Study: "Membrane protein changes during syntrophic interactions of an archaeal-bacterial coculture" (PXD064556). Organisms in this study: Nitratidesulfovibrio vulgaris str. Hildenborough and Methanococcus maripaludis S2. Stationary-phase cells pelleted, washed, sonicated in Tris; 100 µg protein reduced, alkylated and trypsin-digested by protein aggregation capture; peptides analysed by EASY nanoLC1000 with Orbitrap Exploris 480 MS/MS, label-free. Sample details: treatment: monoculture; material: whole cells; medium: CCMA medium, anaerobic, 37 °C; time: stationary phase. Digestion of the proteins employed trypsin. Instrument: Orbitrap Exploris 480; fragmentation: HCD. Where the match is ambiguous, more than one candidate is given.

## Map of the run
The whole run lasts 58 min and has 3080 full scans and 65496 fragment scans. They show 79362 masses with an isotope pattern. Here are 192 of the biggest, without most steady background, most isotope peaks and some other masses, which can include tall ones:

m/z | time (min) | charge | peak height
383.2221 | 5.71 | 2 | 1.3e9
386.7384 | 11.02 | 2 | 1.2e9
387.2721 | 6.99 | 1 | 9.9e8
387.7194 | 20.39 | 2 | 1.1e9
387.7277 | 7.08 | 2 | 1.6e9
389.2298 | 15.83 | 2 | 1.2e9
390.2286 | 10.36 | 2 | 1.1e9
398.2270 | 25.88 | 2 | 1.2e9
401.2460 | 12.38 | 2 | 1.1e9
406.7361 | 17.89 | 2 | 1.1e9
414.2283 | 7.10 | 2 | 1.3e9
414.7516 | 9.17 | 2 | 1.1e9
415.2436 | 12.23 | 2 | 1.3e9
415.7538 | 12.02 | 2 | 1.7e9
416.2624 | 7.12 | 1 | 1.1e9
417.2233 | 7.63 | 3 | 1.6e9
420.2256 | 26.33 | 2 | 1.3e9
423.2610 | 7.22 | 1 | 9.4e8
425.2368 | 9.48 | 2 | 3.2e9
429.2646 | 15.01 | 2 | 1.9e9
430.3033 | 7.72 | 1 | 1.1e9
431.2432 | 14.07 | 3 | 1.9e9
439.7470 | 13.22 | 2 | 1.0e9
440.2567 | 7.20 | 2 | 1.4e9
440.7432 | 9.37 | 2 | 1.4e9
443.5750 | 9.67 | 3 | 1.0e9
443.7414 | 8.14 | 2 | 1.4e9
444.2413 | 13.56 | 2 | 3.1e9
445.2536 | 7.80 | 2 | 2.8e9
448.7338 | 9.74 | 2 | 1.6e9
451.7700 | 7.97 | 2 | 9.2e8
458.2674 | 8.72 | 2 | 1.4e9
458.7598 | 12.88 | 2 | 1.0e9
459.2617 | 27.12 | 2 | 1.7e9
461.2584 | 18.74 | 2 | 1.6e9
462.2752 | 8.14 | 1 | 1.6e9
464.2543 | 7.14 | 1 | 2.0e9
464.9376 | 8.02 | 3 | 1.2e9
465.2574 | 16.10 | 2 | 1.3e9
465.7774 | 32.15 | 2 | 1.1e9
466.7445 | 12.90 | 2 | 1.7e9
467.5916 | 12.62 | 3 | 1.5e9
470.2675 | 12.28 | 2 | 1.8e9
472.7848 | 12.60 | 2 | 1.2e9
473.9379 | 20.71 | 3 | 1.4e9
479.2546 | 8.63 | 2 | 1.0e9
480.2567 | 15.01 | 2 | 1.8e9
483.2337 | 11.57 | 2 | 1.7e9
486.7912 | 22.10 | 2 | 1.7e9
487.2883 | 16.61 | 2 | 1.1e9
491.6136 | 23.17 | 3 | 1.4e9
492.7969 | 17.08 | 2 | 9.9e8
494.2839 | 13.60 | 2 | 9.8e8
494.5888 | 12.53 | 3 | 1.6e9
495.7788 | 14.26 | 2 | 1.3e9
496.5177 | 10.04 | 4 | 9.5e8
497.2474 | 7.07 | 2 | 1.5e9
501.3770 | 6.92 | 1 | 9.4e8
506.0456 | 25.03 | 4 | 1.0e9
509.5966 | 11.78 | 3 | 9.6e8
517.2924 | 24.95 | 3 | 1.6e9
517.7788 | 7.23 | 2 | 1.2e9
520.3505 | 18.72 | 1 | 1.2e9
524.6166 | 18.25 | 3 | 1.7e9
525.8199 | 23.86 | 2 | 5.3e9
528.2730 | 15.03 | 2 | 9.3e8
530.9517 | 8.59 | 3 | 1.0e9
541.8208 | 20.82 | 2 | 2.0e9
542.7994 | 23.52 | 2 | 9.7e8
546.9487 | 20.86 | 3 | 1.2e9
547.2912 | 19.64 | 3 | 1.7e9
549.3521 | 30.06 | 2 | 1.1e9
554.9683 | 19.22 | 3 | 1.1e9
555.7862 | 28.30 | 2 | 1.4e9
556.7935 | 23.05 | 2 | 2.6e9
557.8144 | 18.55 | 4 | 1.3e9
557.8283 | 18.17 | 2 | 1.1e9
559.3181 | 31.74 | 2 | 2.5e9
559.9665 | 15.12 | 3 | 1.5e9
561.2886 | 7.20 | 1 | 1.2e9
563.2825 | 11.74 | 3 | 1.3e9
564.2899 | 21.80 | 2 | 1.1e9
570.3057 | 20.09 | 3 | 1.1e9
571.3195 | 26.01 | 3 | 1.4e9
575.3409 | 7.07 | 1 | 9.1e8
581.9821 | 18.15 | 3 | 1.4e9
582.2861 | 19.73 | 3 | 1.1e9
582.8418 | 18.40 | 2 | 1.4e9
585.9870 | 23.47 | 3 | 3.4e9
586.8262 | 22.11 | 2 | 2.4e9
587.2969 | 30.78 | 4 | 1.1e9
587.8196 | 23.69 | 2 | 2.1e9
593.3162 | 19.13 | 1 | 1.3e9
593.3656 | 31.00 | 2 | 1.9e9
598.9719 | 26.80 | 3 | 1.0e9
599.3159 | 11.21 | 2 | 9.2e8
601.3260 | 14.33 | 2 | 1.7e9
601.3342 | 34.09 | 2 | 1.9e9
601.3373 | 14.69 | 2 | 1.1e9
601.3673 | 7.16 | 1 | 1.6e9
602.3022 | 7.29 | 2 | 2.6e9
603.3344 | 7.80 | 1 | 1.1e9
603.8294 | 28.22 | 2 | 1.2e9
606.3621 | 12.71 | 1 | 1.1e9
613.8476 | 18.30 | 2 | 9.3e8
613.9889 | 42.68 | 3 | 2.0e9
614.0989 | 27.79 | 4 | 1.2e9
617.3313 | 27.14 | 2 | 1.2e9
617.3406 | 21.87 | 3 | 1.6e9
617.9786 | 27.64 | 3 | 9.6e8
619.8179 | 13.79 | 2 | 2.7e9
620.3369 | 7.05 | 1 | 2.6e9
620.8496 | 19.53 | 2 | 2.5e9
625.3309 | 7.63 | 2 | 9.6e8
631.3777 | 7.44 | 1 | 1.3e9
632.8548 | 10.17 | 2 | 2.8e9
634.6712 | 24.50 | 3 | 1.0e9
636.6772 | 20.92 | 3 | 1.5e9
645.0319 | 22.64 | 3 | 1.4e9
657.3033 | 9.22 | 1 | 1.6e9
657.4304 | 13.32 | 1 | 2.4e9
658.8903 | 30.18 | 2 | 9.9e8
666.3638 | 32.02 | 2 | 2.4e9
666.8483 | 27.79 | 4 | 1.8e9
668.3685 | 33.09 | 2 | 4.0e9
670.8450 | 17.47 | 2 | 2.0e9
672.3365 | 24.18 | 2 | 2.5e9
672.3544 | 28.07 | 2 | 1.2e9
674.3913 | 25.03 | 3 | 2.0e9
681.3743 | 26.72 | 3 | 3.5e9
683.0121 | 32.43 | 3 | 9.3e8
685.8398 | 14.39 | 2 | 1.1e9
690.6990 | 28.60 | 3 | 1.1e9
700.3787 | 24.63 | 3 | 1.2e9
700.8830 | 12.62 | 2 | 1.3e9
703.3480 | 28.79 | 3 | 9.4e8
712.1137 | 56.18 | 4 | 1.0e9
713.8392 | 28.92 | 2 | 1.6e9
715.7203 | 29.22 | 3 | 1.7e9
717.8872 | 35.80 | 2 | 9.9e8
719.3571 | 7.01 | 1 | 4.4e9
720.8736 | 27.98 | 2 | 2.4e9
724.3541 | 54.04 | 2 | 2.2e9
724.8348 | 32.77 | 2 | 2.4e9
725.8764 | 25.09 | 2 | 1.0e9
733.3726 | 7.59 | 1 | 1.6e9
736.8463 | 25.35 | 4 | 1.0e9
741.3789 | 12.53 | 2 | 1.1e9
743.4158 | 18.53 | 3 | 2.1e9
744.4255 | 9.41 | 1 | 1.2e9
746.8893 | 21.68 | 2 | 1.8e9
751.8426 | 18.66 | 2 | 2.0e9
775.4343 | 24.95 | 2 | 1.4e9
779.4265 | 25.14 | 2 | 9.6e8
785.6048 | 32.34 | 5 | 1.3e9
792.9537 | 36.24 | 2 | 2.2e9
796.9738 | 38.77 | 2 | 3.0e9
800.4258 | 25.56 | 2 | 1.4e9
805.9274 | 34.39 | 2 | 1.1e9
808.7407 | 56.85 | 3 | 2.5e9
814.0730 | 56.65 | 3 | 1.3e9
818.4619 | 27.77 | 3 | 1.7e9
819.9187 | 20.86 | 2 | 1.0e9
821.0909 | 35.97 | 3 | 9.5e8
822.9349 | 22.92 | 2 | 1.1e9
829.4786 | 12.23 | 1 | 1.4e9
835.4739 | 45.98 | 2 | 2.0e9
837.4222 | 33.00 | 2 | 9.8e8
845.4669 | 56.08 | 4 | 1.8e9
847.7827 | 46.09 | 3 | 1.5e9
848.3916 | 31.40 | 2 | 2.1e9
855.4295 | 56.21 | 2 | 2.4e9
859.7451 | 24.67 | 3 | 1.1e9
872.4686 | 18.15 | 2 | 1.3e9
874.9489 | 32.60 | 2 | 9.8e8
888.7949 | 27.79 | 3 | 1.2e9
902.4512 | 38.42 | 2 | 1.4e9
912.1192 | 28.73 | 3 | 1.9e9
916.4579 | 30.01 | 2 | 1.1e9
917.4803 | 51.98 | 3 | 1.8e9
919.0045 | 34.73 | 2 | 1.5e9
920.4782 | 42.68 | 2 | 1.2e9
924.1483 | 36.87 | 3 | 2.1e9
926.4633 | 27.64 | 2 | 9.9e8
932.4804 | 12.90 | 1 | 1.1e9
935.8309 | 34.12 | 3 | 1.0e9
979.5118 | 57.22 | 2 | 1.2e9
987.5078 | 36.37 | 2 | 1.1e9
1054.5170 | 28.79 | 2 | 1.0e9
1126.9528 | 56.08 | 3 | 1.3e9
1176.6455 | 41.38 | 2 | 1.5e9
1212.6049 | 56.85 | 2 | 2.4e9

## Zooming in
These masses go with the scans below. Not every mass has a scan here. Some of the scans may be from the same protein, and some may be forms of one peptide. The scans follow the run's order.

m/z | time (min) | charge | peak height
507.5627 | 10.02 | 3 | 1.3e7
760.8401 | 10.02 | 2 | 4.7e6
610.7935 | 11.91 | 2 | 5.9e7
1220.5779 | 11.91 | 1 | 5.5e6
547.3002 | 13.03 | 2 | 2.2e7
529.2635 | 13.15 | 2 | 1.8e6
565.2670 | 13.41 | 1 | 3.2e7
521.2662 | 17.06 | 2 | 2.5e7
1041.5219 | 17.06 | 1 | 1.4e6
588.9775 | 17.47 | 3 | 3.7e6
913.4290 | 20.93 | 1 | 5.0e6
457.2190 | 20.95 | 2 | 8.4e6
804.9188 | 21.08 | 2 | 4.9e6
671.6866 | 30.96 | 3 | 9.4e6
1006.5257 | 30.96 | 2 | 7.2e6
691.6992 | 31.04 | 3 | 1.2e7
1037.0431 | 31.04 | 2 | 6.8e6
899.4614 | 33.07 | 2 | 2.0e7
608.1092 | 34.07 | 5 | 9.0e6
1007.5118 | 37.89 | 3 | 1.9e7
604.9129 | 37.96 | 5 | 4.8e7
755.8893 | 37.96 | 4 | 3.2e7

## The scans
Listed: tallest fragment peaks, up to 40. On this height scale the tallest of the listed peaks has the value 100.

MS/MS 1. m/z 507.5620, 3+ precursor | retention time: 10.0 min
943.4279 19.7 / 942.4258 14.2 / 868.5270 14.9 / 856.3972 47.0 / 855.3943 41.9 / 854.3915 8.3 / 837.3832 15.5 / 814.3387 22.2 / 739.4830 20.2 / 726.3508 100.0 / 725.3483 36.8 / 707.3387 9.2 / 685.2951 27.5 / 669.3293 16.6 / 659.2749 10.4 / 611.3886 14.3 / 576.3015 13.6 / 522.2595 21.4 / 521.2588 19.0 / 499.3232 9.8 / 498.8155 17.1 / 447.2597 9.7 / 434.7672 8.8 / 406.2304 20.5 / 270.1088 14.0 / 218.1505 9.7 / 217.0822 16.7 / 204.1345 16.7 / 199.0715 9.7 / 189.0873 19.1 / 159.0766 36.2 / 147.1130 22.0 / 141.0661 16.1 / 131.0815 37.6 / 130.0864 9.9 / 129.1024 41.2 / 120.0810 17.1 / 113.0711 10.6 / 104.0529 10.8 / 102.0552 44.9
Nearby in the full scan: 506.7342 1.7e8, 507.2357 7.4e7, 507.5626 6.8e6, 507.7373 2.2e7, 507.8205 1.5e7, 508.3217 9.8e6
Interpreted peaks: 102.06 imm E | 129.10 y1-H2O | 685.30 b5 | 814.34 b6 | 147.11 y1 | 204.13 y2 | 576.30 y5 | 104.05 imm M | 659.27 b10++ | 130.09 y1-NH3 | 447.26 y4 | 707.34 y6
Rank 1: YRSYDEMEKDGK
Reliability: 0.99
Not ruled out: nothing close
Source protein: Large ribosomal subunit protein uL2 (rpl2, Q6LX08)
Probable co-eluting peptide: ASEGFDSTAK (2+, m/z 506.73): 159.08 b2 | 218.15 y2 | 406.23 y4 | 521.26 y5 | 725.35 y7 | 854.39 y8

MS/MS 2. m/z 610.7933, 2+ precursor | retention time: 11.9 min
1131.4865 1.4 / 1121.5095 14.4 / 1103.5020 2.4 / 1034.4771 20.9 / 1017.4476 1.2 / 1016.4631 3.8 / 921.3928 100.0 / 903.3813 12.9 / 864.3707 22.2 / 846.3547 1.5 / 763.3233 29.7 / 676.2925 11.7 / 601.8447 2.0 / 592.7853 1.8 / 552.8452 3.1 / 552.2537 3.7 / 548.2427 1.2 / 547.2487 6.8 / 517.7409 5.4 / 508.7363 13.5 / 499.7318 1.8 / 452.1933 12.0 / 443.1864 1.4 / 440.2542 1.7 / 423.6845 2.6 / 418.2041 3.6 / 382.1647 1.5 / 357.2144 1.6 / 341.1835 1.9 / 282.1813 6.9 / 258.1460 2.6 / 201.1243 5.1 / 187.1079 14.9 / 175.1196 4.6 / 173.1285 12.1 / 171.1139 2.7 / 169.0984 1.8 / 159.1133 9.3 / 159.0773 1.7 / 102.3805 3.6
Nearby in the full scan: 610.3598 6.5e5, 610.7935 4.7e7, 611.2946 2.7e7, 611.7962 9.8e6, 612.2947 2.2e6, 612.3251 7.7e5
Interpreted peaks: 921.39 y8 | 763.32 y6 | 864.37 y7 | 1034.48 y9 | 187.11 b2 | 1121.51 y10 | 508.74 y9-H2O++ | 903.38 y8-H2O | 173.13 int(SI-CO) | 452.19 y8-H2O++ | 676.29 y5 | 159.11 a2 | 282.18 b3-H2O | 547.25 y4 | 517.74 y9++ | 201.12 int(SI) | 175.12 y1 | 1016.46 y9-H2O | 552.25 y10-H2O++ | 418.20 y3 | 171.11 int(IG) | 423.68 y7-H2O++ | 258.15 int(SIG) | 1103.50 y10-H2O | 169.10 b2-H2O | 440.25 b5-H2O | 159.08 int(GT) | 357.21 b4 | 846.35 y7-H2O | 382.16 y6++ | 1017.45 y9-NH3
Rank 1: VSIGTSEENER
Reliability: 0.99
Not ruled out: nothing close
Source protein: Histidinol-phosphate aminotransferase (hisC, P61003)

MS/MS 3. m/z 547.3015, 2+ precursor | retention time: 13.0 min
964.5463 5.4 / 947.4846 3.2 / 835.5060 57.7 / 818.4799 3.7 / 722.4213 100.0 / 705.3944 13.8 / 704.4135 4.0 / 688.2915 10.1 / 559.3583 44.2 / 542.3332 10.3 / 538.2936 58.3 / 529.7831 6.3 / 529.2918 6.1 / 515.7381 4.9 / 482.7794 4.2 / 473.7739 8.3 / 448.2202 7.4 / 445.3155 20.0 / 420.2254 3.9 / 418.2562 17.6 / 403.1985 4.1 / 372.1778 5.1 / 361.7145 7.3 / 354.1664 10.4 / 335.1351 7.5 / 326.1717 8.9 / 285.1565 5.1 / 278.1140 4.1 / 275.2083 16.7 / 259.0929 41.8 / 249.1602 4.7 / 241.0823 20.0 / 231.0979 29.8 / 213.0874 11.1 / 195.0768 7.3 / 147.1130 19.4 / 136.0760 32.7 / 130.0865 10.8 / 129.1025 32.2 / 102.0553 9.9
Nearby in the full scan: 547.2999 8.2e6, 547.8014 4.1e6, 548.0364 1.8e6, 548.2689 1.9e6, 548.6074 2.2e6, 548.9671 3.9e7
Interpreted peaks: 722.42 y6 | 538.29 parent-H2O++ | 835.51 y7 | 559.36 y5 | 259.09 b2 | 136.08 imm Y | 129.10 y1-H2O | 231.10 a2 | 445.32 y4 | 241.08 b2-H2O | 147.11 y1 | 418.26 y7++ | 275.21 y2 | 705.39 y6-NH3 | 130.09 y1-NH3 | 354.17 b3-H2O | 542.33 y5-NH3 | 688.29 b6-H2O | 102.06 a1 | 473.77 y8-H2O++ | 335.14 int(YNG) | 448.22 int(IYNG) | 361.71 y6++ | 964.55 y8 | 372.18 b3 | 285.16 int(NGL) | 482.78 y8++ | 278.11 int(YN) | 818.48 y7-NH3 | 947.48 b8
Rank 1: EEIYNGLKK
Reliability: 0.99
Not ruled out: nothing close
Source protein: Histidinol-phosphate aminotransferase (hisC, P61003)

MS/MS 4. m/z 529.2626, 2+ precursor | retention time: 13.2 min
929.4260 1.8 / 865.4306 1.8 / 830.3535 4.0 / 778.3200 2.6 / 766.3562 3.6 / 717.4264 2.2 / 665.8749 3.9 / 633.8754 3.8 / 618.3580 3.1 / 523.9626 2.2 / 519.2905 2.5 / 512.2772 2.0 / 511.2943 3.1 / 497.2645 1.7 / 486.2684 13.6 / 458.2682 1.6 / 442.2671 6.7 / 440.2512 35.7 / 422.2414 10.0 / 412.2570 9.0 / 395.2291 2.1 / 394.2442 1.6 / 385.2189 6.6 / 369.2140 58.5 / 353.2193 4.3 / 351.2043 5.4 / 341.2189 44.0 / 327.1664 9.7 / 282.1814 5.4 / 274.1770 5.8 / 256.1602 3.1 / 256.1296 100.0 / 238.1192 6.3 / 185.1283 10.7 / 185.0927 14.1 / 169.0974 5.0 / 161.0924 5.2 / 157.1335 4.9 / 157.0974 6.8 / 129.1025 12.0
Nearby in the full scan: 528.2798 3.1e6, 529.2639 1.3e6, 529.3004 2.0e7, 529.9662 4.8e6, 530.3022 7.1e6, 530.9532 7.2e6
Interpreted peaks: 442.27 b4 | 830.35 y6 | 766.36 y6-CH4SO | 929.43 y7 | 497.26 parent-CH4SO++
Rank 1: KVVDYM[+15.9949]MR
Reliability: 0.55
Not ruled out: KVVDYMM[+15.9949]R (confidence 0.35)
Same sequence; the site is what is uncertain.
Source protein: Histidinol-phosphate aminotransferase (hisC, P61003)

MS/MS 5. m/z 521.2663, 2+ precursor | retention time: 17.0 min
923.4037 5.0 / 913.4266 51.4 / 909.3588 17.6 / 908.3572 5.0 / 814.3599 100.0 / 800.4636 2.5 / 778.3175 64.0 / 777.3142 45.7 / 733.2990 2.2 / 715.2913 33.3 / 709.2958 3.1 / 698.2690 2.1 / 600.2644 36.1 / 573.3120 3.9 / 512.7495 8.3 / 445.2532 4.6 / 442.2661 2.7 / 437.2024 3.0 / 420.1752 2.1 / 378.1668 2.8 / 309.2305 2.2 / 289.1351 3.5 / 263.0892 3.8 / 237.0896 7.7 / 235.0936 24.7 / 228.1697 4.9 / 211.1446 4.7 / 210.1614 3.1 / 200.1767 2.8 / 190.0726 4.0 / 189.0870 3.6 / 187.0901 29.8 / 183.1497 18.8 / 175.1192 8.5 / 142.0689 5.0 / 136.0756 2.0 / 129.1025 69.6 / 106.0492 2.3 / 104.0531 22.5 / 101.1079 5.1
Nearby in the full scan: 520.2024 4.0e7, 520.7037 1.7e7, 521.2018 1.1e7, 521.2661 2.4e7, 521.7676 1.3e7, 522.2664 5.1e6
Interpreted peaks: 814.36 y6 | 913.43 y7 | 600.26 y4 | 715.29 y5 | 235.09 int(MM-CO) | 104.05 imm M | 175.12 y1 | 512.75 parent-NH3++ | 101.11 a1 | 228.17 b2 | 211.14 b2-NH3 | 263.09 int(MM) | 289.14 y2-NH3 | 210.16 b2-H2O | 437.20 y3 | 378.17 int(VDY) | 200.18 a2 | 442.27 b4 | 309.23 b3-H2O | 420.18 y3-NH3 | 698.27 y5-NH3 | 136.08 imm Y
Rank 1: KVVDYMMR
Reliability: 0.99
Not ruled out: nothing close
Source protein: Histidinol-phosphate aminotransferase (hisC, P61003)

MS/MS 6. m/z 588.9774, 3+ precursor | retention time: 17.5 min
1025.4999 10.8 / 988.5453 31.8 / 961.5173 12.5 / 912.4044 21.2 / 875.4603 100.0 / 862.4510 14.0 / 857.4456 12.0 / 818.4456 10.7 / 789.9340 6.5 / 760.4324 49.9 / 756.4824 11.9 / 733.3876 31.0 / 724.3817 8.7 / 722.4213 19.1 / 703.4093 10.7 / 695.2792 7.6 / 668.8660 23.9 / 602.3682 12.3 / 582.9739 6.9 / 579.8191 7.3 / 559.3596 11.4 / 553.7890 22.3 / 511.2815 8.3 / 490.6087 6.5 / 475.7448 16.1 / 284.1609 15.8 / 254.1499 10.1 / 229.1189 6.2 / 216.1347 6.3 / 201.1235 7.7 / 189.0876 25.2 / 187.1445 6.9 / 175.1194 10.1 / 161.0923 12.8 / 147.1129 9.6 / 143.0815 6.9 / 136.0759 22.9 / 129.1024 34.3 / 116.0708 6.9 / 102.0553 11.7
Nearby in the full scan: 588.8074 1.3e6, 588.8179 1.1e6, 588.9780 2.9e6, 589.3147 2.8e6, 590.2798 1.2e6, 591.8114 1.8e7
Against scan 3, this peptide measures about 671.32 Da heavier. The peaks in common include that scan's y1, y5 and y6. Moved by the same mass, divided by the ion's charge: that scan's y8++ to 818.45 (y14++ here).
Interpreted peaks: 129.10 y1-H2O | 733.39 y12++ | 668.87 y11++ | 136.08 imm Y | 912.40 b8-H2O | 722.42 y6 | 102.06 a1 | 559.36 y5 | 1025.50 b9-H2O | 818.45 y14++ | 147.11 y1 | 724.38 y12-H2O++ | 582.97 parent-H2O+++ | 789.93 y13++
Rank 1: EGIESREEIYNGLKK
Reliability: 0.99
Not ruled out: nothing close
Source protein: Histidinol-phosphate aminotransferase (hisC, P61003)

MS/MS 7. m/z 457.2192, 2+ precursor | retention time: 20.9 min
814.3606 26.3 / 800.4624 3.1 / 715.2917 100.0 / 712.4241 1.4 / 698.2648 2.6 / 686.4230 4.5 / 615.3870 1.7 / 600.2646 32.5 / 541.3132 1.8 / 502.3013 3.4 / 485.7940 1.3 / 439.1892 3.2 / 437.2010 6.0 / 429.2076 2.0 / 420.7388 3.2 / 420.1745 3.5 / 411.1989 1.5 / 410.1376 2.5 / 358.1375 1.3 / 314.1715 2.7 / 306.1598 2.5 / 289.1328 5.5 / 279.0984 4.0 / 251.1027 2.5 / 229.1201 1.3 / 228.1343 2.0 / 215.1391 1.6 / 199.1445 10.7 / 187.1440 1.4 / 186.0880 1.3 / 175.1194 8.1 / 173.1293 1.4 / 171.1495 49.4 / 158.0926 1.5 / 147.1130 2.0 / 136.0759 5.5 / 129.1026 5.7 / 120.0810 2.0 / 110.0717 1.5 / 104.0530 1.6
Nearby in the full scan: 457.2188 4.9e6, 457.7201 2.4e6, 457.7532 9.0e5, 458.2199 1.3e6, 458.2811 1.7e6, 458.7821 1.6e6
Compared with scan 5, the neutral mass is about 128.09 Da lighter. Recurring here: scan 5's y1, y3, y4, y5 and y6. Shifted by that mass: that scan's b4 to 314.17 (b3 here).
Interpreted peaks: 715.29 y5 | 171.15 a2 | 600.26 y4 | 814.36 y6 | 199.14 b2 | 175.12 y1 | 437.20 y3 | 136.08 imm Y | 289.13 y2-NH3 | 279.10 int(DY) | 420.17 y3-NH3 | 314.17 b3 | 698.26 y5-NH3 | 410.14 int(DYM) | 251.10 int(DY-CO) | 306.16 y2 | 104.05 imm M | 158.09 y1-NH3
Rank 1: VVDYMMR
Reliability: 0.99
Not ruled out: nothing close
Source protein: Histidinol-phosphate aminotransferase (hisC, P61003)

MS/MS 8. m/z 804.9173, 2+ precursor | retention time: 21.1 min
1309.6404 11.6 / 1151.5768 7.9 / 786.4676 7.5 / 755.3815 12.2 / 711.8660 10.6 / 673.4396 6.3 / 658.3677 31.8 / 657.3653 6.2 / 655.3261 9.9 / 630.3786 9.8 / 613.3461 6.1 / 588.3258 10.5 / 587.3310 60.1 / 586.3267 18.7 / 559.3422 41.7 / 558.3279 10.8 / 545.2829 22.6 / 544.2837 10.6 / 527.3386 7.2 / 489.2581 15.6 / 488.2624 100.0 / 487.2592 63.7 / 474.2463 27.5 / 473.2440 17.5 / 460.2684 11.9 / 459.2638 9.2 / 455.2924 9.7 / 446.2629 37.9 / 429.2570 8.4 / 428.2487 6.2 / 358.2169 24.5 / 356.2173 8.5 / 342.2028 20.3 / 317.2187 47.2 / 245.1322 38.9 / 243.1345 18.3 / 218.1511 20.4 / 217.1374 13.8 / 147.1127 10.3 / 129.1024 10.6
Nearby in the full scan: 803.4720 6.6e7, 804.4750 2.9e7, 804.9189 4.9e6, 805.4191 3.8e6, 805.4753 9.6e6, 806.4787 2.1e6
Relative to scan 2, this peptide measures about 388.25 Da heavier. Shifted by that mass, divided by the ion's charge: that scan's y6 to 1151.58 (y9 here), y8 to 1309.64 (y11 here), y9++ to 711.87 (y12++ here).
Interpreted peaks: 755.38 y13++ | 1309.64 y11 | 129.10 y1-H2O | 711.87 y12++ | 147.11 y1 | 655.33 y11++ | 1151.58 y9
Rank 1: VSIGTSEENERFLK
Reliability: 0.90
Not ruled out: nothing close
Source protein: Histidinol-phosphate aminotransferase (hisC, P61003)

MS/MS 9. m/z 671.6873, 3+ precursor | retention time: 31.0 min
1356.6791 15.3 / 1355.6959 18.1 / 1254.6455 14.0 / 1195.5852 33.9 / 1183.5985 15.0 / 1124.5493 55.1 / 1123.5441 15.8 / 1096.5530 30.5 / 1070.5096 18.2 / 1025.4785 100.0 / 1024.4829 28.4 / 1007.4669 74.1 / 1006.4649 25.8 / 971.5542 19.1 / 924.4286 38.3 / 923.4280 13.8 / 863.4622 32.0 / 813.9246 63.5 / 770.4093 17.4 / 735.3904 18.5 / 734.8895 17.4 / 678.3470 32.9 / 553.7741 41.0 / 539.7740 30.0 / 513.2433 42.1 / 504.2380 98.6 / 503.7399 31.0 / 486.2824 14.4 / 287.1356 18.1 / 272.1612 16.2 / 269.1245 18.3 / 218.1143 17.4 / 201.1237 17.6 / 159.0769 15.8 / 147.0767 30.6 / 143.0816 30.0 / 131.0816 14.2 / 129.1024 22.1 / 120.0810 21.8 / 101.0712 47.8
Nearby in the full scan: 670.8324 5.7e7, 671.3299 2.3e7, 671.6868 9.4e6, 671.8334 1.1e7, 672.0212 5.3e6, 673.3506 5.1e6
Interpreted peaks: 813.92 y14++ | 101.07 imm Q | 678.35 y11++ | 863.46 y15++ | 129.10 y1-H2O | 120.08 imm F | 735.39 y12++ isotope | 269.12 b3-H2O | 1070.51 y8 | 1355.70 y11 | 287.14 b3 | 770.41 y13++ | 734.89 y12++ | 272.16 int(SAI) | 159.08 b2 | 1183.60 y9 | 131.08 a2 | 1254.65 y10
Rank 1: ASQVSAITALQDKEFFEK isolated at M+1
Reliability: 0.99
Not ruled out: nothing close
Source protein: Histidinol-phosphate aminotransferase (hisC, P61003)

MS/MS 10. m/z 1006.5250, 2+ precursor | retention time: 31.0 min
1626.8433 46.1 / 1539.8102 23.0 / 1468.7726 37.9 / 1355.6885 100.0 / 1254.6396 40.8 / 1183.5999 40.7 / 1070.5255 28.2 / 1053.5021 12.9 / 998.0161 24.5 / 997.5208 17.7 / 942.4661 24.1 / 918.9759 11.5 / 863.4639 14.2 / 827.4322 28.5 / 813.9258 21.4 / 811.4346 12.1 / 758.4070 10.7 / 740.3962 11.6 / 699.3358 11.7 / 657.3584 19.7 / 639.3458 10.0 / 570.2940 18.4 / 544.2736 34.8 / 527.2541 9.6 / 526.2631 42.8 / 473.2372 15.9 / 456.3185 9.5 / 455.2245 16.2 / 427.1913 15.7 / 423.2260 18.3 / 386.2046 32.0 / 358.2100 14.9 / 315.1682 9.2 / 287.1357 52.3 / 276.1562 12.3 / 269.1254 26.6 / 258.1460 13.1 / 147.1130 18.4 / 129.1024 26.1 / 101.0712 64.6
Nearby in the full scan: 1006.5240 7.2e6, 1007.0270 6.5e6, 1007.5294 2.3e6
Interpreted peaks: 1355.69 y11 | 101.07 imm Q | 287.14 b3 | 1626.84 y14 | 526.26 b6-H2O | 1254.64 y10 | 1183.60 y9 | 1468.77 y12 | 544.27 b6 | 386.20 b4 | 827.43 y6 | 1070.53 y8 | 269.13 b3-H2O | 129.10 y1-H2O | 998.02 parent-NH3++ | 942.47 y7 | 1539.81 y13 | 813.93 y14++ | 657.36 b7 | 147.11 y1 | 570.29 y4 | 423.23 y3 | 997.52 parent-H2O++ | 455.22 b5-H2O | 473.24 b5 | 358.21 a4 | 863.46 y15++ | 258.15 y2-H2O | 276.16 y2 | 811.43 b9-H2O | 699.34 y5 | 740.40 b8-H2O | 918.98 y16-NH3++ | 758.41 b8 | 639.35 b7-H2O | 315.17 int(SQV)
Rank 1: ASQVSAITALQDKEFFEK
Reliability: 0.99
Not ruled out: nothing close
Source protein: Histidinol-phosphate aminotransferase (hisC, P61003)

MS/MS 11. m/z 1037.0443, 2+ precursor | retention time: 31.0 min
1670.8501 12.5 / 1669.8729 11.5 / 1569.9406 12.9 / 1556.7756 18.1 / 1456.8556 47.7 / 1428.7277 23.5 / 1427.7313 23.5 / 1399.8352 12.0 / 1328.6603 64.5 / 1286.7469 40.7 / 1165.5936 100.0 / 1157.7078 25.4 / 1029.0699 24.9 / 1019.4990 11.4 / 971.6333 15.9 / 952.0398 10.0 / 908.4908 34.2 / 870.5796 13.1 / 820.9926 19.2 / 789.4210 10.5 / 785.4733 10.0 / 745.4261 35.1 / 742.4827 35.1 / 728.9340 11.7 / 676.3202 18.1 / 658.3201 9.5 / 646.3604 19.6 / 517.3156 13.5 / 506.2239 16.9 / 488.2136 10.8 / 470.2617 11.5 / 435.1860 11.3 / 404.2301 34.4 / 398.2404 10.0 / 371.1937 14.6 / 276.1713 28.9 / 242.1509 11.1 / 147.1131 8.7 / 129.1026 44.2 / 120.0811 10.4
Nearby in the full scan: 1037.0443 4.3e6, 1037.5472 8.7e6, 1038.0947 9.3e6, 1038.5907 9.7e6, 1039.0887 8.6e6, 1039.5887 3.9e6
Interpreted peaks: 1165.59 y10 | 1328.66 y11 | 129.10 y1-H2O | 745.43 b6 | 404.23 b3 | 908.49 b7 | 276.17 b2 | 1428.73 y12 isotope | 1427.73 y12 | 646.36 b5 | 1556.78 y13 | 371.19 int(QLE) | 517.32 b4 | 470.26 int(QLEV) | 242.15 int(QL) | 120.08 imm F | 147.11 y1
Rank 1: FKQLEVYPTEANYMLVK
Reliability: 0.90
Not ruled out: nothing close
Source protein: Histidinol-phosphate aminotransferase (hisC, P61003)

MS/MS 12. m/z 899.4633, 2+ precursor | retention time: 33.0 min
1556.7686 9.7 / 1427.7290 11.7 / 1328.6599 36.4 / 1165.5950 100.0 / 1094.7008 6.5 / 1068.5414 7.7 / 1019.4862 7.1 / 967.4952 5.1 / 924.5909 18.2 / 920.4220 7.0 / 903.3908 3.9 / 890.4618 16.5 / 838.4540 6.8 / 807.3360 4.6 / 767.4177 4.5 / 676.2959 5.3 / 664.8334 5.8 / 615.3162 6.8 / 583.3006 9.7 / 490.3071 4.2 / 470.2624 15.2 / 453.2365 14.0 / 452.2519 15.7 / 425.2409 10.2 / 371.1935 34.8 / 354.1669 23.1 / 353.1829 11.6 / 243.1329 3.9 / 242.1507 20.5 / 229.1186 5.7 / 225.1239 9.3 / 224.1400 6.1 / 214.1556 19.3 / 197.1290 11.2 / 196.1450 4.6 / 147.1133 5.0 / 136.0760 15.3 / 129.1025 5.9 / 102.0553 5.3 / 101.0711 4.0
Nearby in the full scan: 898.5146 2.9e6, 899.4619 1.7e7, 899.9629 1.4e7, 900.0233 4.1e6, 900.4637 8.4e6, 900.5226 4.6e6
Against scan 11, the neutral mass is about 275.16 Da lighter. Shared peaks include that scan's y1, y10, y11, y12 and y13. Shifted by that mass: scan 11's b4 to 242.15 (b2 here), b5 to 371.19 (b3 here), b6 to 470.26 (b4 here).
Interpreted peaks: 1165.60 y10 | 1328.66 y11 | 371.19 b3 | 354.17 b3-NH3 | 242.15 b2 | 214.16 a2 | 890.46 parent-H2O++ | 452.25 b4-H2O | 136.08 imm Y | 470.26 b4 | 453.24 b4-NH3 | 1427.73 y12 | 353.18 b3-H2O | 583.30 y10++ | 1556.77 y13 | 225.12 b2-NH3 | 1068.54 y9 | 615.32 b5-H2O | 838.45 y7 | 224.14 b2-H2O | 129.10 y1-H2O | 664.83 y11++ | 229.12 int(EV) | 676.30 int(PTEANY) | 102.06 imm E | 967.50 y8 | 147.11 y1 | 767.42 y6 | 490.31 y4 | 101.07 a1 | 243.13 int(LE)
Rank 1: QLEVYPTEANYMLVK
Reliability: 0.99
Not ruled out: nothing close
Source protein: Histidinol-phosphate aminotransferase (hisC, P61003)

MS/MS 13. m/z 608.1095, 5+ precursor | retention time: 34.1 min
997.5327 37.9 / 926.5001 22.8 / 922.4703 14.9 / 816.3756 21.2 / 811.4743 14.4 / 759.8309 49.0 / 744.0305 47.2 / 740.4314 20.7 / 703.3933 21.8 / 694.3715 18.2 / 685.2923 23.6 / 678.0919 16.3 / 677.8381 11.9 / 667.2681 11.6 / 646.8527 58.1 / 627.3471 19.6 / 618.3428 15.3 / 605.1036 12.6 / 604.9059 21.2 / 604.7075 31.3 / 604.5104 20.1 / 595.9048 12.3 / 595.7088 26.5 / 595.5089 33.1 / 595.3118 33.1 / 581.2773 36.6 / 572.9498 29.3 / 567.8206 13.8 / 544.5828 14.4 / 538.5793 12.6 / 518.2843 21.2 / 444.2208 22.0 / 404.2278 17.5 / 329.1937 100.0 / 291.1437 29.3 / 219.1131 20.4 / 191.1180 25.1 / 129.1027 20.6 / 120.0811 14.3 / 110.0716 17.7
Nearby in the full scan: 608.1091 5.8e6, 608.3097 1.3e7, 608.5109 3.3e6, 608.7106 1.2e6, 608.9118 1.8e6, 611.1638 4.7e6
Interpreted peaks: 329.19 y3 | 646.85 y12++ | 759.83 b12++ | 744.03 b19+++ | 581.28 y5 | 595.31 parent-CH4SO^5 | 595.51 parent-CH4SO^5 isotope | 604.71 parent-NH3^5 | 291.14 y5++ | 595.71 parent-CH4SO^5 2nd isotope | 685.29 b5 | 444.22 y4 | 703.39 y13++ | 604.91 parent-NH3^5 isotope | 816.38 b13++ | 518.28 y9++ | 604.51 parent-H2O^5 | 694.37 y6 | 110.07 imm H | 404.23 y7++ | 618.34 y11++ | 922.47 y8 | 544.58 b13+++ | 567.82 y10++ | 605.10 parent-NH3^5 2nd isotope | 595.90 parent-CH4SO^5 3rd isotope | 667.27 b10++
Rank 1: YRSYDEM[+15.9949]EKDGKILGTVIDILHDPGR
Reliability: 0.99
Not ruled out: nothing close
Source protein: Large ribosomal subunit protein uL2 (rpl2, Q6LX08)

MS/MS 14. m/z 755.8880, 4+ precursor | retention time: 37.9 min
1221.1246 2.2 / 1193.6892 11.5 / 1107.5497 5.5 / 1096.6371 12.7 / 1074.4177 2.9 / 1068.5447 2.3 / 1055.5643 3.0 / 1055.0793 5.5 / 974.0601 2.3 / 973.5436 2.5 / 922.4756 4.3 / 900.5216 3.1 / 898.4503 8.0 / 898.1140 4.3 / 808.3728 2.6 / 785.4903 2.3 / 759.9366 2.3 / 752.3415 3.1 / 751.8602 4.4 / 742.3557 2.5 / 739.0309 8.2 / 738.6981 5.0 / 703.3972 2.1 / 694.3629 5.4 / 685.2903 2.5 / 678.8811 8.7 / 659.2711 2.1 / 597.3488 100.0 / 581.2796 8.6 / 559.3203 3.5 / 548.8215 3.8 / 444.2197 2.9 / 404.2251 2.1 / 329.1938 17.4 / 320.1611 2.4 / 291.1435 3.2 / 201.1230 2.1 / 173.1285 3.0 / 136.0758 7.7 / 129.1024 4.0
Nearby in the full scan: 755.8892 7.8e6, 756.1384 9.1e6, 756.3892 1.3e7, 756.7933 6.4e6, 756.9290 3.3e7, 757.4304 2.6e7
Compared with scan 13, the neutral mass is about 15.99 Da lighter. The peaks in common include that scan's y3, y4, y5, y5++, y6, y7++, y8 and y13++. Shifted by that mass, divided by the ion's charge: that scan's b10++ to 659.27, b13++ to 808.37, b19+++ to 738.70.
Interpreted peaks: 329.19 y3 | 581.28 y5 | 739.03 b19+++ isotope | 898.45 b23+++ isotope | 136.08 imm Y | 1107.55 b19++ | 694.36 y6 | 738.70 b19+++ | 922.48 y8 | 898.11 b23+++ | 291.14 y5++ | 444.22 y4 | 1074.42 b8 | 808.37 b13++ | 685.29 b5 | 759.94 y14++ | 974.06 y18++ | 404.23 y7++ | 659.27 b10++ | 703.40 y13++
Rank 1: YRSYDEMEKDGKILGTVIDILHDPGR
Reliability: 0.90
Not ruled out: nothing close
Source protein: Large ribosomal subunit protein uL2 (rpl2, Q6LX08)

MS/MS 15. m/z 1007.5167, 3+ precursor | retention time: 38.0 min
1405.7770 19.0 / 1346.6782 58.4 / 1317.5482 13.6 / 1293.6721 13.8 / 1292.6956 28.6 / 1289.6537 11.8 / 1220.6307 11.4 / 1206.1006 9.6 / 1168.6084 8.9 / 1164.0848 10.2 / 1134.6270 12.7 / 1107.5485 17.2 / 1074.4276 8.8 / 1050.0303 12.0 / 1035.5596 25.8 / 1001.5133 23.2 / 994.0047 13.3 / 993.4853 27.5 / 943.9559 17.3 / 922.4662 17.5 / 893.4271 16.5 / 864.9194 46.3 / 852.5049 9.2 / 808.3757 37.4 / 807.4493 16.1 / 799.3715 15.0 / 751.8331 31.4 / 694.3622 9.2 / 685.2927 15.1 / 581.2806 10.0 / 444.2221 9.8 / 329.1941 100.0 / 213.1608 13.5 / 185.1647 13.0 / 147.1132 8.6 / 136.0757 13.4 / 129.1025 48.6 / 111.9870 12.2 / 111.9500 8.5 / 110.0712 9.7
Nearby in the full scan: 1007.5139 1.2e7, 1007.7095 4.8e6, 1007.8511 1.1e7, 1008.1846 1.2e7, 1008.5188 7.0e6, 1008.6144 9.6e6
Same neutral mass as scan 14, in a different charge state and at about the same time. Shared peaks include that scan's b8, b13++, b19++, y3, y4, y5, y6 and y8.
Interpreted peaks: 329.19 y3 | 1346.68 b23++ | 864.92 b14++ | 808.38 b13++ | 751.83 b12++ | 1292.70 y12 | 993.49 b17++ | 1035.56 y9 | 1001.51 parent-H2O+++ | 1405.78 y13 | 922.47 y8 | 943.96 b16++ | 1107.55 b19++ | 893.43 b15++ | 807.45 y7 | 685.29 b5 | 799.37 b13-H2O++ | 1317.55 b10 | 213.16 int(VI) | 136.08 imm Y | 185.16 int(VI-CO) | 1134.63 y10 | 1050.03 b18++ | 1220.63 b21++ | 1164.08 b20++ | 581.28 y5 | 444.22 y4 | 110.07 imm H | 694.36 y6 | 852.50 y16++ | 1168.61 y21++ | 1074.43 b8
Rank 1: YRSYDEMEKDGKILGTVIDILHDPGR
Reliability: 0.99
Not ruled out: nothing close
Source protein: Large ribosomal subunit protein uL2 (rpl2, Q6LX08)

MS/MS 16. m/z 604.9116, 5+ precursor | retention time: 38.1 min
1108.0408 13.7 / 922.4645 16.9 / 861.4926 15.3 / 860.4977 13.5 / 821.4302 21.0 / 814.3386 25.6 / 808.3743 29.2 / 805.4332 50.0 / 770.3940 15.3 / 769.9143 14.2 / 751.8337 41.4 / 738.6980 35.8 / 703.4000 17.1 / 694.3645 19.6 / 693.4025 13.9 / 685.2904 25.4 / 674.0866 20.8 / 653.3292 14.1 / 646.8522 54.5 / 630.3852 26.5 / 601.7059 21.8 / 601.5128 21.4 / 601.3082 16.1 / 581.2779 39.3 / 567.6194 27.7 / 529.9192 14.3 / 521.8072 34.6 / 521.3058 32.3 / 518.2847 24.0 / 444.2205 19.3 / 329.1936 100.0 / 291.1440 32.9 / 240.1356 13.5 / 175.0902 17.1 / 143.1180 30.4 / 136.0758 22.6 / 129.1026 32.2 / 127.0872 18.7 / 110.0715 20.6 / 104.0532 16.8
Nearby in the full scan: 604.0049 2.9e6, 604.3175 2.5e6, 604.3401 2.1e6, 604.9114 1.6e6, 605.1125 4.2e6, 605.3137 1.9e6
The same neutral mass as scan 14, at another charge and at about the same time. Shared peaks include scan 14's b13++, b19+++, y3, y4, y5, y5++, y6 and y13++.
Interpreted peaks: 329.19 y3 | 646.85 y12++ | 751.83 b12++ | 581.28 y5 | 738.70 b19+++ | 291.14 y5++ | 808.37 b13++ | 814.34 b6 | 685.29 b5 | 518.28 y9++ | 136.08 imm Y | 601.51 parent-H2O^5 isotope | 110.07 imm H | 694.36 y6 | 444.22 y4 | 703.40 y13++ | 104.05 imm M | 601.31 parent-H2O^5
Rank 1: YRSYDEMEKDGKILGTVIDILHDPGR
Reliability: 0.90
Not ruled out: nothing close
Source protein: Large ribosomal subunit protein uL2 (rpl2, Q6LX08)

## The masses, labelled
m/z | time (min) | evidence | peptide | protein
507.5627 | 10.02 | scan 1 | YRSYDEMEKDGK | rpl2
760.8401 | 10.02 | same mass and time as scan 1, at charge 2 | YRSYDEMEKDGK | rpl2
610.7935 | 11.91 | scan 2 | VSIGTSEENER | hisC
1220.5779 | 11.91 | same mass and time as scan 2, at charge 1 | VSIGTSEENER | hisC
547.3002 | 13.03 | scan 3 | EEIYNGLKK | hisC
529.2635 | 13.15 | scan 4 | KVVDYM[+15.9949]MR (site uncertain) | hisC
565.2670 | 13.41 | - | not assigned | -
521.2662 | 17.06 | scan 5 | KVVDYMMR | hisC
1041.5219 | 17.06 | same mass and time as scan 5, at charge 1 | KVVDYMMR | hisC
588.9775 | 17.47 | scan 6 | EGIESREEIYNGLKK | hisC
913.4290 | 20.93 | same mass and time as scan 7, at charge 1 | VVDYMMR | hisC
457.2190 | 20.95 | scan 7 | VVDYMMR | hisC
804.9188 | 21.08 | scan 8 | VSIGTSEENERFLK | hisC
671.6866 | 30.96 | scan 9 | ASQVSAITALQDKEFFEK isolated at M+1 | hisC
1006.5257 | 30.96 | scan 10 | ASQVSAITALQDKEFFEK | hisC
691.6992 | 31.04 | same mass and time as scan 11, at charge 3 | FKQLEVYPTEANYMLVK | hisC
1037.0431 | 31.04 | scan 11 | FKQLEVYPTEANYMLVK | hisC
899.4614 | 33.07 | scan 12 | QLEVYPTEANYMLVK | hisC
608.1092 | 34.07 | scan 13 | YRSYDEM[+15.9949]EKDGKILGTVIDILHDPGR | rpl2
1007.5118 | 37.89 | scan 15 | YRSYDEMEKDGKILGTVIDILHDPGR | rpl2
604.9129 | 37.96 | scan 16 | YRSYDEMEKDGKILGTVIDILHDPGR | rpl2
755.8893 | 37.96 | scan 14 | YRSYDEMEKDGKILGTVIDILHDPGR | rpl2

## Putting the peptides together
- Scans 1, 13, 14, 15 and 16: 2 peptides of Large ribosomal subunit protein uL2 (rpl2, Q6LX08). These scans cover residues 30-55 of its 240 residues.
- Scans 2, 3, 4, 5, 6, 7, 8, 9, 10, 11 and 12: 9 peptides of Histidinol-phosphate aminotransferase (hisC, P61003). These scans cover residues 245-252, 262-279, 283-314 and 351-364 of its 371 residues.